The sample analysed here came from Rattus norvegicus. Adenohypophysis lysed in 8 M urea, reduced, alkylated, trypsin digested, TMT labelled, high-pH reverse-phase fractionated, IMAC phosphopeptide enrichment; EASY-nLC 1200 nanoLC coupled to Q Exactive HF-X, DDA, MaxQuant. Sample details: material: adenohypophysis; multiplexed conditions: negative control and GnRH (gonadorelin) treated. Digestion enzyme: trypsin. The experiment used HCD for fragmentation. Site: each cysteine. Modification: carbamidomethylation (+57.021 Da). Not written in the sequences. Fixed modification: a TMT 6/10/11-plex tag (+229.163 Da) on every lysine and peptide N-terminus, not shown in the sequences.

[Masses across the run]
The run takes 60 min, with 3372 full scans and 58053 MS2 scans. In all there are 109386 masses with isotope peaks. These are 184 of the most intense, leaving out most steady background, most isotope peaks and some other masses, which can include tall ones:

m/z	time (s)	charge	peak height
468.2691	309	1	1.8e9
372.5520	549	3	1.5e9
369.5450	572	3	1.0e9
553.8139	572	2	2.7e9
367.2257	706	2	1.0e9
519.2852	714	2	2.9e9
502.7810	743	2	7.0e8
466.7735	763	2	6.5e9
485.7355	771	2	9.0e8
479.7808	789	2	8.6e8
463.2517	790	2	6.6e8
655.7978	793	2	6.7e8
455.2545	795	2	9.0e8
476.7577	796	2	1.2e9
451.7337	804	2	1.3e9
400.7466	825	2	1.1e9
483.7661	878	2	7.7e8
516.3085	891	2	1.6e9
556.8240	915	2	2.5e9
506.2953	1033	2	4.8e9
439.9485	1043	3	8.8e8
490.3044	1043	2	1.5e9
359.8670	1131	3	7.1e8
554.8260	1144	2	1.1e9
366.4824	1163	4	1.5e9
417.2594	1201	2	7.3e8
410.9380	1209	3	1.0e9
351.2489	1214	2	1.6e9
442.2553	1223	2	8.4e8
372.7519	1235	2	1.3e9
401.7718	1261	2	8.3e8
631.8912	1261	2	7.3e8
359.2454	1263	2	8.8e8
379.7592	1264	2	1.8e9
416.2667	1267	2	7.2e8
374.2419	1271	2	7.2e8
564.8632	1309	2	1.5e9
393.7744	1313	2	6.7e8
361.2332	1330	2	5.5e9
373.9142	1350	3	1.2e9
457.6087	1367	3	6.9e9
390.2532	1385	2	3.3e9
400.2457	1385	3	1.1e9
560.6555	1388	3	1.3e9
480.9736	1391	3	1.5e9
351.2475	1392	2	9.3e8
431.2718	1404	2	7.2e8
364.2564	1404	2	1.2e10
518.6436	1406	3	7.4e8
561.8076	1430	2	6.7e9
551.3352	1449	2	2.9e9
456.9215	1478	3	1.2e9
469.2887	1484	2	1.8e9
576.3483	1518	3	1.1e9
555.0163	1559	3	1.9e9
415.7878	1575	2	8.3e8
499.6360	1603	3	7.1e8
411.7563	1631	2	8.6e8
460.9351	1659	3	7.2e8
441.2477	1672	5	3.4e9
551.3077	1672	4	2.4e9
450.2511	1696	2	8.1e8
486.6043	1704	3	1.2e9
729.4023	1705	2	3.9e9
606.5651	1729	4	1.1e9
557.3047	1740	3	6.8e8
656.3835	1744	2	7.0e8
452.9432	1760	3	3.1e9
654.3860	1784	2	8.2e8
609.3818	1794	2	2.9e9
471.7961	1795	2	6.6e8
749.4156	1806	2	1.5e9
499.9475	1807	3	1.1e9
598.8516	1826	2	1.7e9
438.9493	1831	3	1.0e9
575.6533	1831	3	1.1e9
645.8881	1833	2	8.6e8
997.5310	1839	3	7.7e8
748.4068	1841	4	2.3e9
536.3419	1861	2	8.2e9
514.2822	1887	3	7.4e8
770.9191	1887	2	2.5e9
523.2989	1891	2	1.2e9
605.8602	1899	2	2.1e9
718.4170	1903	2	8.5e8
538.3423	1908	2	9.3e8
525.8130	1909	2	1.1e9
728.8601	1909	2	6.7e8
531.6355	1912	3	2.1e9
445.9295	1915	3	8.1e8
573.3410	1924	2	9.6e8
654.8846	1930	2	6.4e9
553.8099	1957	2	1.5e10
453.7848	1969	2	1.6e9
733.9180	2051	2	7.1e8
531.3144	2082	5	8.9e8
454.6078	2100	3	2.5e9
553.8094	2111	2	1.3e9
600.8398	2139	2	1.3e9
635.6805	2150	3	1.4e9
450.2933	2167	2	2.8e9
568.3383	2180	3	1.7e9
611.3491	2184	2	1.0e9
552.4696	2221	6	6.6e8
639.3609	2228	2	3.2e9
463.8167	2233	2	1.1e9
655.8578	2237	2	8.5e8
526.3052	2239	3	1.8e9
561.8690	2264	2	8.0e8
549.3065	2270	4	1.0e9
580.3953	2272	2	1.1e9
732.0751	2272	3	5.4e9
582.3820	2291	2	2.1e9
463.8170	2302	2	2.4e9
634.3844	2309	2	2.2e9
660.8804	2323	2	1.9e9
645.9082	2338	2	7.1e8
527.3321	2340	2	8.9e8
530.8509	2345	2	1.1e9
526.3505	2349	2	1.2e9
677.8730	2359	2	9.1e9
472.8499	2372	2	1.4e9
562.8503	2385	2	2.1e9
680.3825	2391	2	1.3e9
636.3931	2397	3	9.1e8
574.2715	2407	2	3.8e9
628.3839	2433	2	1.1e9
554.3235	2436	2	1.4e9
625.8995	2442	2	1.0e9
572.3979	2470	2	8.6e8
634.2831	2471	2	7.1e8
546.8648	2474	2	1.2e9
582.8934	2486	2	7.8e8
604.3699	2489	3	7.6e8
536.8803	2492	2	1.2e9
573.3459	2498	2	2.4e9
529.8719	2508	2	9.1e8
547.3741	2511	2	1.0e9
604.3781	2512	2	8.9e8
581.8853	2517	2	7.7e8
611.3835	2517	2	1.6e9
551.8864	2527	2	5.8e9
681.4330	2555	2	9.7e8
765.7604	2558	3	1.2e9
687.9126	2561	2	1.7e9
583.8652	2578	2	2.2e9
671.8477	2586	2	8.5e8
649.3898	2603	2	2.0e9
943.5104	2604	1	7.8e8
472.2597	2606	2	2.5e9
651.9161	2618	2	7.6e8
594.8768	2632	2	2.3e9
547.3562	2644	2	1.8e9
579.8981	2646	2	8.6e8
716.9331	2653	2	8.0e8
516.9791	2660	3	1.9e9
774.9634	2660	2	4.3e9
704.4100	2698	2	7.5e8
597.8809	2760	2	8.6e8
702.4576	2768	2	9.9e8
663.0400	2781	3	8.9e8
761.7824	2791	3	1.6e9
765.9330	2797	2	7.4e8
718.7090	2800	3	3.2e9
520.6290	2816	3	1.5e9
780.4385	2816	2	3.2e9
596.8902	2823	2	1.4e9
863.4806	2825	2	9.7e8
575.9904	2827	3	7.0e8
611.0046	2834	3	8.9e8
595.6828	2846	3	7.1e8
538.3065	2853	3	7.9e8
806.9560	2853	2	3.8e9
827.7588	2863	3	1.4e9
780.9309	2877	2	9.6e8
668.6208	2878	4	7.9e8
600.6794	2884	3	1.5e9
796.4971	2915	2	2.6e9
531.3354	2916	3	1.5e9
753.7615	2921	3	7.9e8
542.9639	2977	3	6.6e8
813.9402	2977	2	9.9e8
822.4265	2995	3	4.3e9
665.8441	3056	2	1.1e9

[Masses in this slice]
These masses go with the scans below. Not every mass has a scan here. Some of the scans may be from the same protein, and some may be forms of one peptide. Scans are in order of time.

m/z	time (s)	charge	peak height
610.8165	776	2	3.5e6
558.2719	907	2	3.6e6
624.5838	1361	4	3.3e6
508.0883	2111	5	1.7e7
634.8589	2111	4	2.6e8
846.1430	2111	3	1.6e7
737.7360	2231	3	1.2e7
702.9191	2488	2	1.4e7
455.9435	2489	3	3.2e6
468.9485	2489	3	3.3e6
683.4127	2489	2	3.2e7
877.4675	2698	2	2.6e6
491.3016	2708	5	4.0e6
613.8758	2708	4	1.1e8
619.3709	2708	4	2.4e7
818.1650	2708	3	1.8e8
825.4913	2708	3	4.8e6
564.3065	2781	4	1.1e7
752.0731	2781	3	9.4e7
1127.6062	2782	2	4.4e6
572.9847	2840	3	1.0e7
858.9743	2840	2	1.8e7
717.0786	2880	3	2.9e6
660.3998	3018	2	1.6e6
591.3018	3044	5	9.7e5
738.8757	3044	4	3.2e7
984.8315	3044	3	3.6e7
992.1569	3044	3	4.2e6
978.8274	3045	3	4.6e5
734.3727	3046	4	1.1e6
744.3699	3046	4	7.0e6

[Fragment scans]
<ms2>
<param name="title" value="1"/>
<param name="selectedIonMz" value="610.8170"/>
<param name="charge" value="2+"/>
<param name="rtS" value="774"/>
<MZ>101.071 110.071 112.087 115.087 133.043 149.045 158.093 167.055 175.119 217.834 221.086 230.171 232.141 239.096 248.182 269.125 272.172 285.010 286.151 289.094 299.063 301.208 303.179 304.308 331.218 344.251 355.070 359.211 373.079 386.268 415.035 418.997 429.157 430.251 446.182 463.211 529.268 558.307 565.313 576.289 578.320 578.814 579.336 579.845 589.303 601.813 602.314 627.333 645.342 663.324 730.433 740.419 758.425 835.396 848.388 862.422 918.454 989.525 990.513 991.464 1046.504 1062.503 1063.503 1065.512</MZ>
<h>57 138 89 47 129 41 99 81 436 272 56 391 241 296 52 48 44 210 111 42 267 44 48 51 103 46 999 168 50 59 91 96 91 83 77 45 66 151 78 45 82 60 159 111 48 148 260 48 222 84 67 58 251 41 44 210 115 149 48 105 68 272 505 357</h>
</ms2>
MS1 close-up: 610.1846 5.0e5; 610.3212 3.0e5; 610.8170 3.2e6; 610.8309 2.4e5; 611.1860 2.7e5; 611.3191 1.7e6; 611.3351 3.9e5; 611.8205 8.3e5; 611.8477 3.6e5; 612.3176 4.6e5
Identified fragments:
175.119 → y1
303.179 → y2
463.211 → y3
576.289 → y4
663.324 → y5
862.422 → y7
359.211 → b1
430.251 → b2
558.307 → b3
645.342 → b4
758.425 → b5
918.454 → b6
1046.504 → b7
158.093 → y1-NH3
286.151 → y2-NH3
446.182 → y3-NH3
627.333 → b4-H2O
740.419 → b5-H2O
331.218 → a1
730.433 → a5
601.813 → p-H2O++
101.071 → immonium Q
112.087 → immonium R-NH3
133.043 → immonium C(cam)
230.171 → intact tag
Proposed sequence: EAQSLCQR, secure
Protein: Similar to RIKEN cDNA 4922503N01 (Predicted), isoform CRA_a (Ttc39a, A6JYY5)

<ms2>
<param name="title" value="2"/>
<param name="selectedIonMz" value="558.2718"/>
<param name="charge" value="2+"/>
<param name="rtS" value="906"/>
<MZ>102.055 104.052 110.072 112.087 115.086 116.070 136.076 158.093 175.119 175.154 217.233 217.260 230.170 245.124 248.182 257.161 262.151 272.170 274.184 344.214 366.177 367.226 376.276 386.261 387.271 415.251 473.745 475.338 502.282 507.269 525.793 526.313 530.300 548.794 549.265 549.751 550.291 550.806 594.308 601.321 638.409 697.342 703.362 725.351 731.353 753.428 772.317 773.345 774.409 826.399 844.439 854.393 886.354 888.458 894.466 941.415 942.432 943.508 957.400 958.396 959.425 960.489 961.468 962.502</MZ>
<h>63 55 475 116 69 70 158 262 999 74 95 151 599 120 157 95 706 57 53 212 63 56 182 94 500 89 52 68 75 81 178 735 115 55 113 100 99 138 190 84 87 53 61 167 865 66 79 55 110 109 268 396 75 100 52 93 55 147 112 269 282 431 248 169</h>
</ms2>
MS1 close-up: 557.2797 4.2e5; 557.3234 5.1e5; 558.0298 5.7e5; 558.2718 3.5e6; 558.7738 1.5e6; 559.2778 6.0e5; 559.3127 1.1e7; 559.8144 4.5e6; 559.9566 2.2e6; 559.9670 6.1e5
Identified fragments:
175.119 → y1
262.151 → y2
772.317 → y6
344.214 → b1
507.269 → b2
594.308 → b3
725.351 → b4
854.393 → b5
941.415 → b6
158.093 → y1-NH3
245.124 → y2-NH3
826.399 → a5
549.265 → p-H2O++
549.751 → p-NH3++
102.055 → immonium E
104.052 → immonium M
112.087 → immonium R-NH3
136.076 → immonium Y
230.170 → intact tag
Proposed sequence: NYSMESR, secure
Protein: Similar to RIKEN cDNA 4922503N01 (Predicted), isoform CRA_a (Ttc39a, A6JYY5)

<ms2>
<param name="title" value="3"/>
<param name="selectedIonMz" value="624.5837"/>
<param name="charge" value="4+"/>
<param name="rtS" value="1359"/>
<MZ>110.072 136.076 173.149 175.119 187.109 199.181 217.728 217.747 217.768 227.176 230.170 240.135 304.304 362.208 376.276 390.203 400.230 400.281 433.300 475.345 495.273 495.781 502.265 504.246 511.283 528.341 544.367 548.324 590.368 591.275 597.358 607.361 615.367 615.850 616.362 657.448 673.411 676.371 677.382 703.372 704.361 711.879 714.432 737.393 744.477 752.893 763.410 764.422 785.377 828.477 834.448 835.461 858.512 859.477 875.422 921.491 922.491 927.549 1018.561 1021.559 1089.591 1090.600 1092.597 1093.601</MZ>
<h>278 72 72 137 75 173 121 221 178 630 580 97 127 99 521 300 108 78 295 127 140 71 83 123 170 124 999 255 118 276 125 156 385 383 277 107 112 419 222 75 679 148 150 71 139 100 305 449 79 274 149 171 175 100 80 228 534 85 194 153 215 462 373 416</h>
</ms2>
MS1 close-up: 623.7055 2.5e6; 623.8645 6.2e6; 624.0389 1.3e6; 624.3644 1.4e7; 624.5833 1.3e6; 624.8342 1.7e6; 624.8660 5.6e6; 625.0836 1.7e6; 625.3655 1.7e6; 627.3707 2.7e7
Identified fragments:
376.276 → y1
475.345 → y2
590.368 → y3
737.393 → y4
400.281 → b2
528.341 → b3
615.367 → b4
714.432 → b5
828.477 → b6
927.549 → b7
676.371 → b11++
711.879 → b12++
673.411 → y4-CH4SO
597.358 → b4-H2O
703.372 → b12-NH3++
110.072 → immonium H
230.170 → intact tag
Proposed sequence: AVQSVNVTHDAAHAQM(+15.99)DVK, secure
Protein: Small G protein signaling modulator 3 (Sgsm3, Q6P6R7)

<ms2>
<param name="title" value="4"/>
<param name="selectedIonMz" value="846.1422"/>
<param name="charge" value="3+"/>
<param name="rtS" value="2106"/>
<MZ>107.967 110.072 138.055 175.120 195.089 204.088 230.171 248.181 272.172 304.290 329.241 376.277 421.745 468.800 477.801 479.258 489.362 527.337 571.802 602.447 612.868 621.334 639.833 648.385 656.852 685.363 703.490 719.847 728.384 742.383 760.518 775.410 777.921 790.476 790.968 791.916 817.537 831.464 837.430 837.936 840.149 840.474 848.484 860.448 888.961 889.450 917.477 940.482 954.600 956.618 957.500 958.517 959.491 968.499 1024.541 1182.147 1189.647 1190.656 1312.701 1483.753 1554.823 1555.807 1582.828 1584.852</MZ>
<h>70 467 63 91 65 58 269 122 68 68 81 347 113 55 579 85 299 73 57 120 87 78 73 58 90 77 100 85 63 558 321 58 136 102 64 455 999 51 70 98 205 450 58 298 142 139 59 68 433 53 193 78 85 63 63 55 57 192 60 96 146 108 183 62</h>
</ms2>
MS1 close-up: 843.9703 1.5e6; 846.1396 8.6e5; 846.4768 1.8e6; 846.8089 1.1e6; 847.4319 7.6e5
Identified fragments:
376.277 → y1
489.362 → y2
602.447 → y3
703.490 → y4
760.518 → y5
817.537 → y6
954.600 → y7
477.801 → y7++
527.337 → y8++
612.868 → y10++
648.385 → y11++
421.745 → b5++
957.500 → b6
479.258 → b6++
571.802 → b8++
621.334 → b9++
1312.701 → b10
656.852 → b10++
685.363 → b11++
1483.753 → b12
742.383 → b12++
1582.828 → b13
791.916 → b13++
860.448 → b14++
888.961 → b15++
917.477 → b16++
1024.541 → b18++
468.800 → y7-H2O++
940.482 → b6-NH3
959.491 → b17-NH3++
840.149 → p-H2O+++
840.474 → p-NH3+++
195.089 → HG internal
110.072 → immonium H
230.171 → intact tag
Proposed sequence: IMRPDDANVAGNVHGGTILK, secure
Protein: Cytosolic acyl coenzyme A thioester hydrolase (Acot7, Q64559)

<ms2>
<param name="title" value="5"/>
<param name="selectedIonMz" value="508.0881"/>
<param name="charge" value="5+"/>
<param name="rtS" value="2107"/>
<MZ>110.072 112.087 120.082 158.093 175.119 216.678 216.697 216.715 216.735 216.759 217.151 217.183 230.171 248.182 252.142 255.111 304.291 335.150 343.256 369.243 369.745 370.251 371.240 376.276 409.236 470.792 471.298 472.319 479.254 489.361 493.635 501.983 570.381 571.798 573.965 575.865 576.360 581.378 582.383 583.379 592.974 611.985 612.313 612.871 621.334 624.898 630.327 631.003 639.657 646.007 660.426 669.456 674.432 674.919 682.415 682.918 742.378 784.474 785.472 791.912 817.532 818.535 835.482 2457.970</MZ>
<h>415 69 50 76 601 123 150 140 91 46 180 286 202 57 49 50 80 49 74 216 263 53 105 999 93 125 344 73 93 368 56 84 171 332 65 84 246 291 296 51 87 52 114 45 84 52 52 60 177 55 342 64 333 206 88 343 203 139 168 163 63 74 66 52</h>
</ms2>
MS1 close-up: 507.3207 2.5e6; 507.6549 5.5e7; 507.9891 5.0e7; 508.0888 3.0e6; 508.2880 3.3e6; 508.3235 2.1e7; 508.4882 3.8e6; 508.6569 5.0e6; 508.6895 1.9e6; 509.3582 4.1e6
Same neutral mass as scan 4, in a different charge state and at about the same time. The peaks in common include that scan's b8++, b9++, b12++, b13++, y1, y2, y6 and y10++.
Identified fragments:
376.276 → y1
489.361 → y2
817.532 → y6
612.871 → y10++
343.256 → b1
479.254 → b6++
571.798 → b8++
621.334 → b9++
742.378 → b12++
791.912 → b13++
573.965 → b14+++
592.974 → b15+++
611.985 → b16+++
612.313 → b9-H2O++
110.072 → immonium H
112.087 → immonium R-NH3
230.171 → intact tag
Proposed sequence: IMRPDDANVAGNVHGGTILK, secure
Protein: Cytosolic acyl coenzyme A thioester hydrolase (Acot7, Q64559)
Likely also present: LQVVDRPLPVR (3+), giving y1 175.119, y3 371.240, b3 570.381, y5 581.378, b4 669.456, b5 784.474

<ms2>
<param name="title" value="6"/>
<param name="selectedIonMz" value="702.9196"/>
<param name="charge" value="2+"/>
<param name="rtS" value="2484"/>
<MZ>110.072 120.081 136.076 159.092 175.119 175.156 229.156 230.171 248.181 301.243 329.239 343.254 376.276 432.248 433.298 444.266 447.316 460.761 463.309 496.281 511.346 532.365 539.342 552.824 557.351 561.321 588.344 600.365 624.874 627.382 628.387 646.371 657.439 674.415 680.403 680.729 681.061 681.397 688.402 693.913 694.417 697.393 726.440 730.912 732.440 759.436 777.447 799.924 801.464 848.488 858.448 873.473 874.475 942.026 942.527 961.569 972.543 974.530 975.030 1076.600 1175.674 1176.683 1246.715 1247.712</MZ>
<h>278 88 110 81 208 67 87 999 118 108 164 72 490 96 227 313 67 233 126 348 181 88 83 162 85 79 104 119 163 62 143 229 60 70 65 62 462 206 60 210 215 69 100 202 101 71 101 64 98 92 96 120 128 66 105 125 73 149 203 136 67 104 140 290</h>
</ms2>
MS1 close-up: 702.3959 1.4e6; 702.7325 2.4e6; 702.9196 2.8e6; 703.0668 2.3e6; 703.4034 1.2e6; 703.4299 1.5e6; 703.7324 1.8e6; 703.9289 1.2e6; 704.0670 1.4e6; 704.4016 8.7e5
Identified fragments:
376.276 → y1
433.298 → y2
532.365 → y3
777.447 → y5
848.488 → y6
961.569 → y7
1076.600 → y8
329.239 → b1
444.266 → b2
557.351 → b3
628.387 → b4
873.473 → b6
972.543 → b7
539.342 → b3-H2O
301.243 → a1
693.913 → p-H2O++
230.171 → intact tag
694.417 → p-H2O++ M+1
874.475 → b6 M+1
Proposed sequence: VN(+0.98)LAMNVGK, secure
Protein: Pyruvate kinase PKM (Pkm, P11980)

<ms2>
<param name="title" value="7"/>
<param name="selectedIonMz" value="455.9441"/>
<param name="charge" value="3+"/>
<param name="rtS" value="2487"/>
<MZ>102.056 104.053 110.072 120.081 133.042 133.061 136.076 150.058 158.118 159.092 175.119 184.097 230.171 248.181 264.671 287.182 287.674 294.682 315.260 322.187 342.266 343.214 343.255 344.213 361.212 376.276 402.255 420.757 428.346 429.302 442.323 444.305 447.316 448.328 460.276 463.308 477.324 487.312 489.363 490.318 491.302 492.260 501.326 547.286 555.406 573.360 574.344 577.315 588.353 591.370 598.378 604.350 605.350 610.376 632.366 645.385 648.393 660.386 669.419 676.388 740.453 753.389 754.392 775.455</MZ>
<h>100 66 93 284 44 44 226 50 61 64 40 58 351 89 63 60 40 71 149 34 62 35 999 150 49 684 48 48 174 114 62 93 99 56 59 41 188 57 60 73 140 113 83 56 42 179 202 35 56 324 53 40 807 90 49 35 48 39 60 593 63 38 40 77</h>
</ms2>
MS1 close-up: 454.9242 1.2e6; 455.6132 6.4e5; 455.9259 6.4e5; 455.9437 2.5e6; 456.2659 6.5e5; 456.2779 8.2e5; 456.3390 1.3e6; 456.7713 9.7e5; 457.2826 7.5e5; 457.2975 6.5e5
Identified fragments:
376.276 → y1
477.324 → y2
591.370 → y3
343.255 → b1
605.350 → b3
676.388 → b4
775.455 → b5
573.360 → y3-H2O
574.344 → y3-NH3
287.182 → y3-H2O++
287.674 → y3-NH3++
315.260 → a1
648.393 → a4
120.081 → immonium F
230.171 → intact tag
Proposed sequence: LFDAVNTK, secure
Protein: RNA binding motif protein 26 (Rbm26, D3ZRC3)

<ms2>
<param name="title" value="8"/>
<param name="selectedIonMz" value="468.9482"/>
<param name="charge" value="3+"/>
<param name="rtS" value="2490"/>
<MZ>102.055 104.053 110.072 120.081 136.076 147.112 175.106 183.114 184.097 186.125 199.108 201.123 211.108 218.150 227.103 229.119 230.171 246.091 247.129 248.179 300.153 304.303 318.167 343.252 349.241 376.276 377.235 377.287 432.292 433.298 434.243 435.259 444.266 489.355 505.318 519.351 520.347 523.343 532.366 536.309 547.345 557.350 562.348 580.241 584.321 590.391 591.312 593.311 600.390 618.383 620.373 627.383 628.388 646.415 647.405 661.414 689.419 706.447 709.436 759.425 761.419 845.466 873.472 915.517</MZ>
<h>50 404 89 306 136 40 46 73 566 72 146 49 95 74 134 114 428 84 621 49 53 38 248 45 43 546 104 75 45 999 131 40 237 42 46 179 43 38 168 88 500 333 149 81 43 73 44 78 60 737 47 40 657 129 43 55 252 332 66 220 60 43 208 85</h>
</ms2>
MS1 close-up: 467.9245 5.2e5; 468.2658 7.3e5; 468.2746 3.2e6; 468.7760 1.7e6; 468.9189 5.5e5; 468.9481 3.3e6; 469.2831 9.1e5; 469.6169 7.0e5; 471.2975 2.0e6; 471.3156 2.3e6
Same neutral mass as scan 6, in a different charge state and at about the same time. Shared peaks include that scan's b2, b3, b4, b6, y1, y2 and y3.
Identified fragments:
376.276 → y1
433.298 → y2
532.366 → y3
646.415 → y4
444.266 → b2
557.350 → b3
628.388 → b4
759.425 → b5
873.472 → b6
600.390 → a4
300.153 → N(+0.98)LA internal
104.053 → immonium M
230.171 → intact tag
Proposed sequence: VN(+0.98)LAMNVGK, secure
Protein: Pyruvate kinase PKM (Pkm, P11980)

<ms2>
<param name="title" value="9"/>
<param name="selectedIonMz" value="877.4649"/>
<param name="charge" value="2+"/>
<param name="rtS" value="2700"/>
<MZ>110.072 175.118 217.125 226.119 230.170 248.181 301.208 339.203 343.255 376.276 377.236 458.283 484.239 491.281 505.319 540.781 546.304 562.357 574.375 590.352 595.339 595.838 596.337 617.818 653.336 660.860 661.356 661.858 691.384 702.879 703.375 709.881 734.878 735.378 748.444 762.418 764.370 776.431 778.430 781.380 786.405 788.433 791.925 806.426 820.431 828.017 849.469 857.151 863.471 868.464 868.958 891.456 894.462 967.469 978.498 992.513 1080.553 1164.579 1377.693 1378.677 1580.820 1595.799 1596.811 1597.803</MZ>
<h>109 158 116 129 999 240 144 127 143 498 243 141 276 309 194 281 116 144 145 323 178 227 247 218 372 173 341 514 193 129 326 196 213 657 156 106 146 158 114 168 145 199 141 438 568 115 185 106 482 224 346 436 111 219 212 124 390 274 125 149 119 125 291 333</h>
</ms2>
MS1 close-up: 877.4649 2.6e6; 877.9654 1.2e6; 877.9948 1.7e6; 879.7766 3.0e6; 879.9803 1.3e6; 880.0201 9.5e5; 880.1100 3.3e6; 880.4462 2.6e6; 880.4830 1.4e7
Identified fragments:
376.276 → y1
505.319 → y2
691.384 → y4
762.418 → y5
863.471 → y6
978.498 → y7
1164.579 → y8
1377.693 → y10
377.236 → b1
491.281 → b2
590.352 → b3
776.431 → b4
891.456 → b5
992.513 → b6
562.357 → a3
868.464 → p-H2O++
868.958 → p-NH3++
230.170 → intact tag
Proposed sequence: FNVWDTAGQ(+0.98)EK, secure
Protein: GTP-binding nuclear protein Ran (Ran, P62828) (or a close relative)

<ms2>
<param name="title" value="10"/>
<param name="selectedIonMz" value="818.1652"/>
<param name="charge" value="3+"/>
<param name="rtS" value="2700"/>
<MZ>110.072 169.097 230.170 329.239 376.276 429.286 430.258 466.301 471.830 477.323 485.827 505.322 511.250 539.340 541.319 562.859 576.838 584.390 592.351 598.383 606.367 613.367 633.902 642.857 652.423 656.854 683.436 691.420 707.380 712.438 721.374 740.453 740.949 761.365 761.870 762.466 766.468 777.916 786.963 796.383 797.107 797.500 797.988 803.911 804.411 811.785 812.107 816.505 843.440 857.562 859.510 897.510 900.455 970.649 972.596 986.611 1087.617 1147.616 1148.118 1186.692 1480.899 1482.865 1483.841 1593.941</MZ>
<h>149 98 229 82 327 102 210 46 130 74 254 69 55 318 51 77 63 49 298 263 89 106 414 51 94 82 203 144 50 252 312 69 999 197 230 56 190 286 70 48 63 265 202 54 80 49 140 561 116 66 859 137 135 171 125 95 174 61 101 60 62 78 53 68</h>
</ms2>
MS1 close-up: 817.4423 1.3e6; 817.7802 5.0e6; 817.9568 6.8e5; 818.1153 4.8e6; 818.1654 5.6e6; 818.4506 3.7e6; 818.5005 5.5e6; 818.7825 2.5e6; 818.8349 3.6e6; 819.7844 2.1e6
Identified fragments:
376.276 → y1
505.322 → y2
592.351 → y3
691.420 → y4
762.466 → y5
859.510 → y6
430.258 → y6++
972.596 → y7
1087.617 → y8
1186.692 → y9
857.562 → b4
429.286 → b4++
970.649 → b5
485.827 → b5++
562.859 → b7++
598.383 → b8++
633.902 → b9++
683.436 → b10++
1480.899 → b11
740.949 → b11++
797.500 → b12++
169.097 → PA internal
511.250 → PGAAVD internal
230.170 → intact tag
Proposed sequence: KGVNLPGAAVDLPAVSEK, secure
Protein: Pyruvate kinase PKM (Pkm, P11980)

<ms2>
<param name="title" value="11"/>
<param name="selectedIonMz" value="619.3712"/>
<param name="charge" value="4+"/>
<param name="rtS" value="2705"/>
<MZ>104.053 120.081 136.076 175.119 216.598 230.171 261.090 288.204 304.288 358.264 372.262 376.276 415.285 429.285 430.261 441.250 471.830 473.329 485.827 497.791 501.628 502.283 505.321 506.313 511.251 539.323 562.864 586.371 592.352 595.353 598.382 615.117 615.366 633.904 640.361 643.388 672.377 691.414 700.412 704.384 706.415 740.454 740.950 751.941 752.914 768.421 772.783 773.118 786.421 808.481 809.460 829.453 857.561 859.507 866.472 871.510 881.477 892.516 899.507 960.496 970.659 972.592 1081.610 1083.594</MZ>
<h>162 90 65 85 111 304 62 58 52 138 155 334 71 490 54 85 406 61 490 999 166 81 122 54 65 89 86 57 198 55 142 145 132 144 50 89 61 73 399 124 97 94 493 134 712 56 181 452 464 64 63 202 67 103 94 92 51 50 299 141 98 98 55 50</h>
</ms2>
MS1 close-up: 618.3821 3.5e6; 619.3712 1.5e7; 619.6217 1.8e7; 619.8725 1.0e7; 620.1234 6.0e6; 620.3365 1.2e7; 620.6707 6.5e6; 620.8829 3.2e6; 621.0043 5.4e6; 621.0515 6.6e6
Relative to scan 10, the neutral mass is about 21.98 Da heavier. Shared peaks include scan 10's b9++, y1, y2, y3, y4, y6, y6++ and y7. Moved by the same mass, divided by the ion's charge: scan 10's b11++ to 751.941, b12++ to 808.481.
Identified fragments:
376.276 → y1
505.321 → y2
592.352 → y3
691.414 → y4
859.507 → y6
430.261 → y6++
972.592 → y7
640.361 → y10++
704.384 → y12++
752.914 → y13++
809.460 → y14++
866.472 → y15++
372.262 → b3++
857.561 → b4
429.285 → b4++
970.659 → b5
485.827 → b5++
562.864 → b7++
598.382 → b8++
633.904 → b9++
751.941 → b11++
808.481 → b12++
892.516 → b14++
358.264 → y1-H2O
615.117 → p-NH3++++
230.171 → intact tag
615.366 → p-NH3++++ M+1
Proposed sequence: KGVNLPGAAVDLPAVSEK + a sodium ion in place of a proton (+21.982 Da) (site open), probable
Protein: Pyruvate kinase PKM (Pkm, P11980)

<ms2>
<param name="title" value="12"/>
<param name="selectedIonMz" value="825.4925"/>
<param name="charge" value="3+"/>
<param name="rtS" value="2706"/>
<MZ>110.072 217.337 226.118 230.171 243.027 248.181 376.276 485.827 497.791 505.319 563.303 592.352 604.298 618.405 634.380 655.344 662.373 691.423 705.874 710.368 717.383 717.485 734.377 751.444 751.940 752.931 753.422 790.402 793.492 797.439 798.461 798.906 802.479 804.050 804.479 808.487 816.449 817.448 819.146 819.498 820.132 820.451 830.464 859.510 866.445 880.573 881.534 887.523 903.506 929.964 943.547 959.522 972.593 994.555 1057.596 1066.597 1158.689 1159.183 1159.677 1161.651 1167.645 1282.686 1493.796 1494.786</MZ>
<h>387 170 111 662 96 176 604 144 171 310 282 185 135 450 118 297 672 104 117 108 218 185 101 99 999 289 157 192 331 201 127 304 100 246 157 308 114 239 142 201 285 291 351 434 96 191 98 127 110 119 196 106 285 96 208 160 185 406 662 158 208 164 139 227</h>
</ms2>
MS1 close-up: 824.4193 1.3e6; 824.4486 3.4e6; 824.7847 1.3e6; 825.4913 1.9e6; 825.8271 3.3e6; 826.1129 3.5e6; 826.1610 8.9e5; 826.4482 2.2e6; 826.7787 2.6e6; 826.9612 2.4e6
Identified fragments:
376.276 → y1
505.319 → y2
592.352 → y3
691.423 → y4
859.510 → y6
972.593 → y7
485.827 → b5++
751.940 → b11++
808.487 → b12++
226.118 → PGA internal
230.171 → intact tag
Proposed sequence: KGVNLPGAAVDLPAVSEK plus a sodium ion in place of a proton (+21.982 Da), site not determined, uncertain
Protein: Pyruvate kinase PKM (Pkm, P11980), if the peptide is right

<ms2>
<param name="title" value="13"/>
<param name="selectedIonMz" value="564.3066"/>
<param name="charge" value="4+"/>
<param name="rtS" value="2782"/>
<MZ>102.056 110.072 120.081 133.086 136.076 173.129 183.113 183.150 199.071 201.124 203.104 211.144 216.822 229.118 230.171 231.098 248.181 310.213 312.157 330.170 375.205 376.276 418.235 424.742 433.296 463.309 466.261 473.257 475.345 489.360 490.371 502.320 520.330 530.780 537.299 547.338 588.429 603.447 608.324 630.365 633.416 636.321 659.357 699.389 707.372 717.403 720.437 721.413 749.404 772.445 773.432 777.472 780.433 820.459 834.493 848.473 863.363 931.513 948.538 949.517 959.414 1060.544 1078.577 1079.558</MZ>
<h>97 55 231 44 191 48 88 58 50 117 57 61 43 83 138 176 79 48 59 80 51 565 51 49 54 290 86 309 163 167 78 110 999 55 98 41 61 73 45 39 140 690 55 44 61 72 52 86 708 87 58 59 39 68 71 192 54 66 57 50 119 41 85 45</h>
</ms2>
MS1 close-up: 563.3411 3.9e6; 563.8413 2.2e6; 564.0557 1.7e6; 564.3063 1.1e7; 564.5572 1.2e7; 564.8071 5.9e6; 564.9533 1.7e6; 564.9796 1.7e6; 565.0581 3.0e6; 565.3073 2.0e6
Identified fragments:
376.276 → y1
463.309 → y2
520.330 → y3
633.416 → y4
777.472 → y6
834.493 → y7
948.538 → y8
473.257 → b3
636.321 → b4
749.404 → b5
848.473 → b6
949.517 → b7
502.320 → y3-H2O
466.261 → y8-NH3++
530.780 → y9-NH3++
931.513 → b7-H2O
1060.544 → b8-H2O
608.324 → a4
721.413 → a5
173.129 → VT-CO internal
183.113 → VT-H2O internal
201.124 → VT internal
203.104 → TE-CO internal
229.118 → EV internal
231.098 → TE internal
312.157 → VTE-H2O internal
330.170 → VTE internal
102.056 → immonium E
136.076 → immonium Y
230.171 → intact tag
Proposed sequence: GADYLVTEVENGGSLGSK, secure
Protein: Pyruvate kinase PKM (Pkm, P11980)

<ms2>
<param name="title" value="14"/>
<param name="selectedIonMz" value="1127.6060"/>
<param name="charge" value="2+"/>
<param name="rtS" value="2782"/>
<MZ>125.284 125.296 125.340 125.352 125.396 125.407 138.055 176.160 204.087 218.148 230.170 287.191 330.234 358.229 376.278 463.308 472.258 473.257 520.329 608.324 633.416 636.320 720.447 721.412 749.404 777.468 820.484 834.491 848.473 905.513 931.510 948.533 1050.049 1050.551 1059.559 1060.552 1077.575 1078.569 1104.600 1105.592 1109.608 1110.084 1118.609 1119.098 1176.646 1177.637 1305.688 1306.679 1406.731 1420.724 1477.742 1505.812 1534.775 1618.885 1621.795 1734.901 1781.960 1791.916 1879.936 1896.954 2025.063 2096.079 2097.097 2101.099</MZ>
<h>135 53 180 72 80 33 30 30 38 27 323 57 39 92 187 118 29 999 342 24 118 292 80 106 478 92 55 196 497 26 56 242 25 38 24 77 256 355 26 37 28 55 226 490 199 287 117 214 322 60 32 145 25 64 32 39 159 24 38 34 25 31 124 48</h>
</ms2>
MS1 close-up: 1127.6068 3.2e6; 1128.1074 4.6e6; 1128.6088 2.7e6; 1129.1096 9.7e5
The same neutral mass as scan 13, in a different charge state and at about the same time. Recurring here: that scan's b6, y1, y2, y3, y4, y6, y7 and y8.
Identified fragments:
376.278 → y1
463.308 → y2
520.329 → y3
633.416 → y4
720.447 → y5
777.468 → y6
834.491 → y7
948.533 → y8
1077.575 → y9
1176.646 → y10
1305.688 → y11
1406.731 → y12
1505.812 → y13
1618.885 → y14
1781.960 → y15
287.191 → b1
358.229 → b2
473.257 → b3
636.320 → b4
749.404 → b5
848.473 → b6
1078.569 → b8
1177.637 → b9
1306.679 → b10
1420.724 → b11
1477.742 → b12
1534.775 → b13
1621.795 → b14
1791.916 → b16
1059.559 → y9-H2O
1879.936 → y16-NH3
931.510 → b7-H2O
1060.552 → b8-H2O
330.234 → a2
608.324 → a4
721.412 → a5
820.484 → a6
1118.609 → p-H2O++
1119.098 → p-NH3++
230.170 → intact tag
Proposed sequence: GADYLVTEVENGGSLGSK, secure
Protein: Pyruvate kinase PKM (Pkm, P11980)

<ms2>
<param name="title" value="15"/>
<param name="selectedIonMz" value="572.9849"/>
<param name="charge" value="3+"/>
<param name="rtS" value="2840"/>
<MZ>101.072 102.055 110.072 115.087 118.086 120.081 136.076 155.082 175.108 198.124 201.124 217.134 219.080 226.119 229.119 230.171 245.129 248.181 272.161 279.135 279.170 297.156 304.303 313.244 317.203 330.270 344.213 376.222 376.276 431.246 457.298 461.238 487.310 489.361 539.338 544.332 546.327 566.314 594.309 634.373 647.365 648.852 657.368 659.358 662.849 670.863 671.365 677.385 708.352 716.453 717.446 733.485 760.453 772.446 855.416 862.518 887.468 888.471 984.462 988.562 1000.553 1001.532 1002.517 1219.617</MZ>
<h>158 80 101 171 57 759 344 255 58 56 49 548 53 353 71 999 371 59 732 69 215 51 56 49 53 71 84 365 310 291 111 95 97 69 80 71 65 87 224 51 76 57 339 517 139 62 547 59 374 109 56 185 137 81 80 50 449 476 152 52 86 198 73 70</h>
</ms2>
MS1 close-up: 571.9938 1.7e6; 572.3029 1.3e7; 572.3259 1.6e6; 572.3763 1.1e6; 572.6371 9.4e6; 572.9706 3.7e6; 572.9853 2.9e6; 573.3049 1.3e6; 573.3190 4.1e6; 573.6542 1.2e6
Identified fragments:
279.170 → y2
376.222 → y3
733.485 → y4
862.518 → y5
317.203 → b1
431.246 → b2
594.309 → b3
708.352 → b4
855.416 → b5
984.462 → b6
671.365 → b7++
716.453 → y4-NH3
662.849 → b7-NH3++
566.314 → a3
634.373 → FEK internal
102.055 → immonium E
120.081 → immonium F
136.076 → immonium Y
230.171 → intact tag
Proposed sequence: SNYNFEKPFL, secure
Protein: GTP-binding nuclear protein Ran (Ran, P62828)

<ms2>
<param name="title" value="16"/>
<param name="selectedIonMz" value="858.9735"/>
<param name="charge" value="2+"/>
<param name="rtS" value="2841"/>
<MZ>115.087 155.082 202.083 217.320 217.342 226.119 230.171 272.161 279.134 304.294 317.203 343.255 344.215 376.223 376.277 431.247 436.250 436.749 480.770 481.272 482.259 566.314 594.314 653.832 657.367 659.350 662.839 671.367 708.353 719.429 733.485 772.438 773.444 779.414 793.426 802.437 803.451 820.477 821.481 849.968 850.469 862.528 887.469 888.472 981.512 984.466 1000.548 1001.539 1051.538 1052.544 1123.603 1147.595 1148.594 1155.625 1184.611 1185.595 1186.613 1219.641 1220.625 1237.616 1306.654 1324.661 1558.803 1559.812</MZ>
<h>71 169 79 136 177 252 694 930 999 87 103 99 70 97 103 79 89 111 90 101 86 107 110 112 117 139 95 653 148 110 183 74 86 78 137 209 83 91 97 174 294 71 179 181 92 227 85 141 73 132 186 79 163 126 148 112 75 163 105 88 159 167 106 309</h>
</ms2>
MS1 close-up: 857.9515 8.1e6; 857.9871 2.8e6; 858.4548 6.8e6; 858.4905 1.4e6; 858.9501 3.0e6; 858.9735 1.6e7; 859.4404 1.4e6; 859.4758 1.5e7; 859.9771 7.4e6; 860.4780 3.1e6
The same neutral mass as scan 15, in a different charge state and at about the same time. The peaks in common include scan 15's b2, b3, b4, b6, b7++, y3, y4 and y5.
Identified fragments:
376.223 → y3
733.485 → y4
862.528 → y5
317.203 → b1
431.247 → b2
594.314 → b3
708.353 → b4
984.466 → b6
671.367 → b7++
793.426 → b9++
566.314 → a3
849.968 → p-H2O++
850.469 → p-NH3++
230.171 → intact tag
Proposed sequence: SNYNFEKPFL, secure
Protein: GTP-binding nuclear protein Ran (Ran, P62828)

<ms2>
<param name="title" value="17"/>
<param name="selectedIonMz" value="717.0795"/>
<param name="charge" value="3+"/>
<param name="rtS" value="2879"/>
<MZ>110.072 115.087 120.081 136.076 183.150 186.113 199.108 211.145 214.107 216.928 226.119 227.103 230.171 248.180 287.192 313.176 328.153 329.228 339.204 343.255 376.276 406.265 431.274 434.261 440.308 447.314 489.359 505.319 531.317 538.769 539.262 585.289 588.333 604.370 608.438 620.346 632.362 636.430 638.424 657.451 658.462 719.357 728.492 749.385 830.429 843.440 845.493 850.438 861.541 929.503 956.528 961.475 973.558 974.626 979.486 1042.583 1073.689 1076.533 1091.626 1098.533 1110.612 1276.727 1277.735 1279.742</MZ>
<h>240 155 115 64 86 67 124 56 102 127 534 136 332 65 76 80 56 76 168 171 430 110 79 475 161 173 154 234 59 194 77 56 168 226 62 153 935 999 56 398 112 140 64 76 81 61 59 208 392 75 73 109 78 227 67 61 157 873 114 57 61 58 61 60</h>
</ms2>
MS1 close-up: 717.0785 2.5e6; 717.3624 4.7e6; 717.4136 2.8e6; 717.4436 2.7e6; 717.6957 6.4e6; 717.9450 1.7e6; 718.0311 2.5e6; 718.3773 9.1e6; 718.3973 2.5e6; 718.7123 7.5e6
Identified fragments:
376.276 → y1
505.319 → y2
620.346 → y3
749.385 → y4
850.438 → y5
979.486 → y6
1076.533 → y7
538.769 → y7++
440.308 → b2
636.430 → b4
861.541 → b6
974.626 → b7
1073.689 → b8
961.475 → y6-H2O
608.438 → a4
328.153 → PET internal
339.204 → PQL internal
230.171 → intact tag
Proposed sequence: PLPVPQLVPETEDEK, secure
Protein: Cytosolic acyl coenzyme A thioester hydrolase (Acot7, Q64559)

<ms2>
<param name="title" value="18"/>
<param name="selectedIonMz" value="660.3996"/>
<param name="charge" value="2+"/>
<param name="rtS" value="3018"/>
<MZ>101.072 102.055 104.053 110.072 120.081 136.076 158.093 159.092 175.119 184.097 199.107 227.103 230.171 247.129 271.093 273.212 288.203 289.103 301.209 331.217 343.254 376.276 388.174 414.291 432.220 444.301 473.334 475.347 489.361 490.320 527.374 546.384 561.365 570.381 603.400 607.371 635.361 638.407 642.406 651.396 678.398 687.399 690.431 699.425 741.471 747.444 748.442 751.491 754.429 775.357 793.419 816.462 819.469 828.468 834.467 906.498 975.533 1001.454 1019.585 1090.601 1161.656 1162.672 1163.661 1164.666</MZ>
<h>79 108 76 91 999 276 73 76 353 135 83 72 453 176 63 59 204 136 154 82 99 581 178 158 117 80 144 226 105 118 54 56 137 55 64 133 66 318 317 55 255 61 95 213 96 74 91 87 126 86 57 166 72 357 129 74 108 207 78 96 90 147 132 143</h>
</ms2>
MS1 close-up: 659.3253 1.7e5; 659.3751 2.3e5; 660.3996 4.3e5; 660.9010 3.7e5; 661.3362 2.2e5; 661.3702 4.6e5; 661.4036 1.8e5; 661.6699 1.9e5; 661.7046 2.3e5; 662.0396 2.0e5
Identified fragments:
175.119 → y1
678.398 → y6
793.419 → y7
906.498 → y8
1019.585 → y9
301.209 → b1
414.291 → b2
527.374 → b3
642.406 → b4
741.471 → b5
158.093 → y1-NH3
273.212 → a1
651.396 → p-H2O++
120.081 → immonium F
230.171 → intact tag
Proposed sequence: ALLDVFTGVR, secure
Protein: DNA ligase (Lig3, A6HHE1)
Likely also present: LNLEEFQQLYVK (3+), giving y1 376.276, y2 475.347, b3 570.381, y3 638.407, b4 699.425, y4 751.491, b5 828.468, b6 975.533

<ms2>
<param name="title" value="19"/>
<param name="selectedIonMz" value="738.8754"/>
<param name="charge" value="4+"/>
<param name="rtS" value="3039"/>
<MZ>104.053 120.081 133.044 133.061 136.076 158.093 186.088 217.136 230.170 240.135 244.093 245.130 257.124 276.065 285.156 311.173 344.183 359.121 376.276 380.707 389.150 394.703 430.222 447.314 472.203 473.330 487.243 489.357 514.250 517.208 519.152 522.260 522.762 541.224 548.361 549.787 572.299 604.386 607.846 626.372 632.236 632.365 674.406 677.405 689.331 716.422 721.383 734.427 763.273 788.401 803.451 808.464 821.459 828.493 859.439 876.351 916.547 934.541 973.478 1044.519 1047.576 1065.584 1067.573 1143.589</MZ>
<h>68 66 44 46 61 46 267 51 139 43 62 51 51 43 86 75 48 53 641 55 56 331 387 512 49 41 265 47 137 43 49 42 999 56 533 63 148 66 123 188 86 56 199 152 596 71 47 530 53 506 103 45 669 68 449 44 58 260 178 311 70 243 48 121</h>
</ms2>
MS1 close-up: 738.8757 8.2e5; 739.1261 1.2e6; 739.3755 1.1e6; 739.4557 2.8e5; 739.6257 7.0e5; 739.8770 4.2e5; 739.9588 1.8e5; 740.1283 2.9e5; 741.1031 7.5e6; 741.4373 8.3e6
Identified fragments:
376.276 → y1
447.314 → y2
548.361 → y3
677.405 → y4
734.427 → y5
821.459 → y6
934.541 → y7
1065.584 → y8
689.331 → b5
788.401 → b6
859.439 → b7
973.478 → b8
1044.519 → b9
1143.589 → b10
716.422 → y5-H2O
803.451 → y6-H2O
1047.576 → y8-H2O
158.093 → AN-CO internal
186.088 → AN internal
217.136 → IM-CO internal
244.093 → DGA internal
245.130 → IM internal
257.124 → ANA internal
276.065 → DC internal
285.156 → VAN internal
359.121 → DGAD internal
389.150 → DCI internal
104.053 → immonium M
133.044 → immonium C(cam)
230.170 → intact tag
Proposed sequence: AEGSDVANAVLDGADCIMLSGETAK, secure
Protein: Pyruvate kinase PKM (Pkm, P11980)

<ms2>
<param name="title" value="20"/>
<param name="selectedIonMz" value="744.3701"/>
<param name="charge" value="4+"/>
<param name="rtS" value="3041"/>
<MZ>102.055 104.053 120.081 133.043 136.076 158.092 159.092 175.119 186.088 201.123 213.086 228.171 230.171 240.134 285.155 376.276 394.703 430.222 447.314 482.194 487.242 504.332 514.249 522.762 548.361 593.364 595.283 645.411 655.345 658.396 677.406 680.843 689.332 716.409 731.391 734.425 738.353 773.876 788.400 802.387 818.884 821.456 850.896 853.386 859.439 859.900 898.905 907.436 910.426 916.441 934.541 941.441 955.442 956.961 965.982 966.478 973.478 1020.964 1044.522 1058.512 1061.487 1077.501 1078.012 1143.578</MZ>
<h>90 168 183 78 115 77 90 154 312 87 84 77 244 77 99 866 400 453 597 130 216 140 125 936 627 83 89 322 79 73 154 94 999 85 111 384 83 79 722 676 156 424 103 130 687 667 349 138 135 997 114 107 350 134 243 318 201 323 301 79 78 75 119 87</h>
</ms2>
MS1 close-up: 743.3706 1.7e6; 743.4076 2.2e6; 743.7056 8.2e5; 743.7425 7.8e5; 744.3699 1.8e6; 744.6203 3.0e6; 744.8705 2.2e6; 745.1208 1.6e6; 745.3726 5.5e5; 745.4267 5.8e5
Relative to scan 19, this peptide measures about 21.98 Da heavier. Recurring here: scan 19's b10, y1, y2, y3, y4, y5, y6 and y7.
Identified fragments:
376.276 → y1
447.314 → y2
548.361 → y3
677.406 → y4
734.425 → y5
821.456 → y6
934.541 → y7
738.353 → y11++
773.876 → y12++
802.387 → y13++
859.900 → y14++
916.441 → y15++
965.982 → y16++
1058.512 → y18++
689.332 → b5
788.400 → b6
859.439 → b7
973.478 → b8
1044.522 → b9
1143.578 → b10
716.409 → y5-H2O
850.896 → y14-H2O++
907.436 → y15-H2O++
158.092 → AN-CO internal
186.088 → AN internal
201.123 → LS internal
285.155 → VAN internal
102.055 → immonium E
104.053 → immonium M
133.043 → immonium C(cam)
230.171 → intact tag
966.478 → y16++ M+1
Proposed sequence: AEGSDVANAVLDGADCIMLSGETAK with a sodium ion in place of a proton (+21.982 Da); the site is not settled, probable
Protein: Pyruvate kinase PKM (Pkm, P11980)

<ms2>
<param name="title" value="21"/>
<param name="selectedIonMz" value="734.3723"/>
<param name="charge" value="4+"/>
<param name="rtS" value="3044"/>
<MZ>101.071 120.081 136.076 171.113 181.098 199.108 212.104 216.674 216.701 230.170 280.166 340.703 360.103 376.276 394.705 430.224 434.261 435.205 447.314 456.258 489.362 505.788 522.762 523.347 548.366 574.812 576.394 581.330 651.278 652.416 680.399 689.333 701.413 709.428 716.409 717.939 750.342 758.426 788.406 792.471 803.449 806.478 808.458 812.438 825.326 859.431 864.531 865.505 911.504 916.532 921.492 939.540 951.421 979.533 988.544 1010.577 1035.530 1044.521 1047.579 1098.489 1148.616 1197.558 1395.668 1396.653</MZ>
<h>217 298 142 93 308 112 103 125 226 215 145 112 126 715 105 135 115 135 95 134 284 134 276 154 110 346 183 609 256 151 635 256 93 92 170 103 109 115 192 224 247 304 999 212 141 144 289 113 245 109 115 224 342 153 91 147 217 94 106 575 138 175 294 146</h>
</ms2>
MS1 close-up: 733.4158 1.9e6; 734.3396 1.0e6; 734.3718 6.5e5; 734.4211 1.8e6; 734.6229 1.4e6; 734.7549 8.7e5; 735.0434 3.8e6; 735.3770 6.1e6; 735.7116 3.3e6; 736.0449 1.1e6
Identified fragments:
376.276 → y1
447.314 → y2
548.366 → y3
716.409 → y5
803.449 → y6
916.532 → y7
1047.579 → y8
689.333 → b5
788.406 → b6
859.431 → b7
1044.521 → b9
230.170 → intact tag
Proposed sequence: AEGSDVANAVLDGADCIMLSGE(-18.01)TAK, outside chance
Protein: Pyruvate kinase PKM (Pkm, P11980), if the peptide is right

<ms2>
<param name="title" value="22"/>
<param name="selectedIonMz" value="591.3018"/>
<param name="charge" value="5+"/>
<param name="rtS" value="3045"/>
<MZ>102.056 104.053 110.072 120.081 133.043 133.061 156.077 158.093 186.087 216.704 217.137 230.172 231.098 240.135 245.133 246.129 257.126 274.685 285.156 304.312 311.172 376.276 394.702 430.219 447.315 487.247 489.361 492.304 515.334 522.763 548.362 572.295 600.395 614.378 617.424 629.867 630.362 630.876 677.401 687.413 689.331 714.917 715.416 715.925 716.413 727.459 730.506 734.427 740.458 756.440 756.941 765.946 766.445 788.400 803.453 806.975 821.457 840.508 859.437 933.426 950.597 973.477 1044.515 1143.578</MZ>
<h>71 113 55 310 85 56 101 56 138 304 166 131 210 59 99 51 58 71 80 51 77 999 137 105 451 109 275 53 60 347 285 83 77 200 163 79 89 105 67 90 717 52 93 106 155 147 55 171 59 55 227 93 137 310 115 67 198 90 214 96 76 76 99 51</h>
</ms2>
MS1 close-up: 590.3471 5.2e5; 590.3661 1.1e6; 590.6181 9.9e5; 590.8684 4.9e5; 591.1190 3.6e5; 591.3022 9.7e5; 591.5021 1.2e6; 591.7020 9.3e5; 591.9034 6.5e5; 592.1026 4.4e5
Same neutral mass as scan 19, in a different charge state and at about the same time. The peaks in common include scan 19's b9, b10, y1, y2, y3, y4, y5 and y6.
Identified fragments:
376.276 → y1
447.315 → y2
548.362 → y3
274.685 → y3++
677.401 → y4
734.427 → y5
821.457 → y6
689.331 → b5
788.400 → b6
859.437 → b7
973.477 → b8
1044.515 → b9
1143.578 → b10
716.413 → y5-H2O
803.453 → y6-H2O
158.093 → AN-CO internal
186.087 → AN internal
217.137 → IM-CO internal
231.098 → ET internal
245.133 → IM internal
257.126 → ANA internal
285.156 → VAN internal
102.056 → immonium E
104.053 → immonium M
133.043 → immonium C(cam)
230.172 → intact tag
Proposed sequence: AEGSDVANAVLDGADCIMLSGETAK, secure
Protein: Pyruvate kinase PKM (Pkm, P11980)

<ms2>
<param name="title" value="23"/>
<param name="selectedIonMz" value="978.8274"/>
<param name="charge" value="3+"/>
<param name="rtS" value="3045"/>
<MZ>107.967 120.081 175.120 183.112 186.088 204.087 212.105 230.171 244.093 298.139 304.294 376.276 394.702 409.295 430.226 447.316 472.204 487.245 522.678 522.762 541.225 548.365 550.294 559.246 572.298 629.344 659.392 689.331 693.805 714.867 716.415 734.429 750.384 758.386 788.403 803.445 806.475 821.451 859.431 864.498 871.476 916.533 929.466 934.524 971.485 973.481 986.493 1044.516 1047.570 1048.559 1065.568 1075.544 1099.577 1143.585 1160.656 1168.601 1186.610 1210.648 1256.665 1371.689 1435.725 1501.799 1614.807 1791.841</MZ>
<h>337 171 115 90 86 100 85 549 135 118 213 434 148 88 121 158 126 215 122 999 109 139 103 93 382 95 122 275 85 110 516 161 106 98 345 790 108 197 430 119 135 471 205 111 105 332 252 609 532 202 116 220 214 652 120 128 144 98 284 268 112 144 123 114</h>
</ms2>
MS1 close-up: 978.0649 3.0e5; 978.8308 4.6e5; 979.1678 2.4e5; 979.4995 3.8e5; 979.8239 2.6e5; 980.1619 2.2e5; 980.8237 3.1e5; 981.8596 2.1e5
Identified fragments: none made
Proposed sequence: no peptide assigned

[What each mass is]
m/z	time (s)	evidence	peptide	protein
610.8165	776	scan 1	EAQSLCQR	Ttc39a
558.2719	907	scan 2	NYSMESR	Ttc39a
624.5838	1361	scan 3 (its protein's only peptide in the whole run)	AVQSVNVTHDAAHAQM(+15.99)DVK	Sgsm3 (rests on one peptide)
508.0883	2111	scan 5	IMRPDDANVAGNVHGGTILK	Acot7
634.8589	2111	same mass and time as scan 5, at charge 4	IMRPDDANVAGNVHGGTILK	Acot7
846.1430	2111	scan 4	IMRPDDANVAGNVHGGTILK	Acot7
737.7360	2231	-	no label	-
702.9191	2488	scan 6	VN(+0.98)LAMNVGK	Pkm
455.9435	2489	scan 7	LFDAVNTK	Rbm26
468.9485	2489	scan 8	VN(+0.98)LAMNVGK	Pkm
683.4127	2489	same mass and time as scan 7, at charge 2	LFDAVNTK	Rbm26
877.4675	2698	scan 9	FNVWDTAGQ(+0.98)EK	Ran (or a close relative)
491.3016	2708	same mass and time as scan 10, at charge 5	KGVNLPGAAVDLPAVSEK	Pkm
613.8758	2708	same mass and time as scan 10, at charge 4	KGVNLPGAAVDLPAVSEK	Pkm
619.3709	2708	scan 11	KGVNLPGAAVDLPAVSEK with a sodium ion in place of a proton (+21.982 Da); the site is not settled	Pkm
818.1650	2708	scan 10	KGVNLPGAAVDLPAVSEK	Pkm
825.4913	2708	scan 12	KGVNLPGAAVDLPAVSEK with a sodium ion in place of a proton (+21.982 Da); the site is not settled (only a guess)	Pkm, if the peptide is right
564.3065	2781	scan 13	GADYLVTEVENGGSLGSK	Pkm
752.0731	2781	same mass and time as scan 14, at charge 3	GADYLVTEVENGGSLGSK	Pkm
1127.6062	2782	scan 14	GADYLVTEVENGGSLGSK	Pkm
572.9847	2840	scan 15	SNYNFEKPFL	Ran
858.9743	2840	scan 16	SNYNFEKPFL	Ran
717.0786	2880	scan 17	PLPVPQLVPETEDEK	Acot7
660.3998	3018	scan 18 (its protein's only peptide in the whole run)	ALLDVFTGVR	Lig3 (rests on one peptide)
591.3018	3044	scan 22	AEGSDVANAVLDGADCIMLSGETAK	Pkm
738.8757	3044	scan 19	AEGSDVANAVLDGADCIMLSGETAK	Pkm
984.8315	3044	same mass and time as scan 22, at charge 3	AEGSDVANAVLDGADCIMLSGETAK	Pkm
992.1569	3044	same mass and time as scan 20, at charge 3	AEGSDVANAVLDGADCIMLSGETAK with a sodium ion in place of a proton (+21.982 Da); the site is not settled	Pkm
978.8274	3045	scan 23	no label	-
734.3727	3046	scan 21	AEGSDVANAVLDGADCIMLSGE(-18.01)TAK (only a guess)	Pkm, if the peptide is right
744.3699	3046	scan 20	AEGSDVANAVLDGADCIMLSGETAK, carrying a sodium ion in place of a proton (+21.982 Da) at an undetermined site	Pkm

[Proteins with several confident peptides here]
- Scans 1 and 2: 2 peptides of Similar to RIKEN cDNA 4922503N01 (Predicted), isoform CRA_a (Ttc39a, A6JYY5). These scans cover residues 85-92 and 541-547 of its 602 residues.
- Scans 4, 5 and 17: 2 peptides of Cytosolic acyl coenzyme A thioester hydrolase (Acot7, Q64559). These scans cover residues 60-79 and 342-356 of its 381 residues.
- Scans 6, 8, 10, 11, 13, 14, 19, 20 and 22: 4 peptides of Pyruvate kinase PKM (Pkm, P11980). These scans cover residues 189-224, 343-367 and 490-498 of its 531 residues. Scans 12 and 21 may belong here too.
- Scans 9, 15 and 16: 2 peptides of GTP-binding nuclear protein Ran (Ran, P62828). These scans cover residues 61-71 and 153-162 of its 216 residues. 1 of the peptides could also come from a close relative.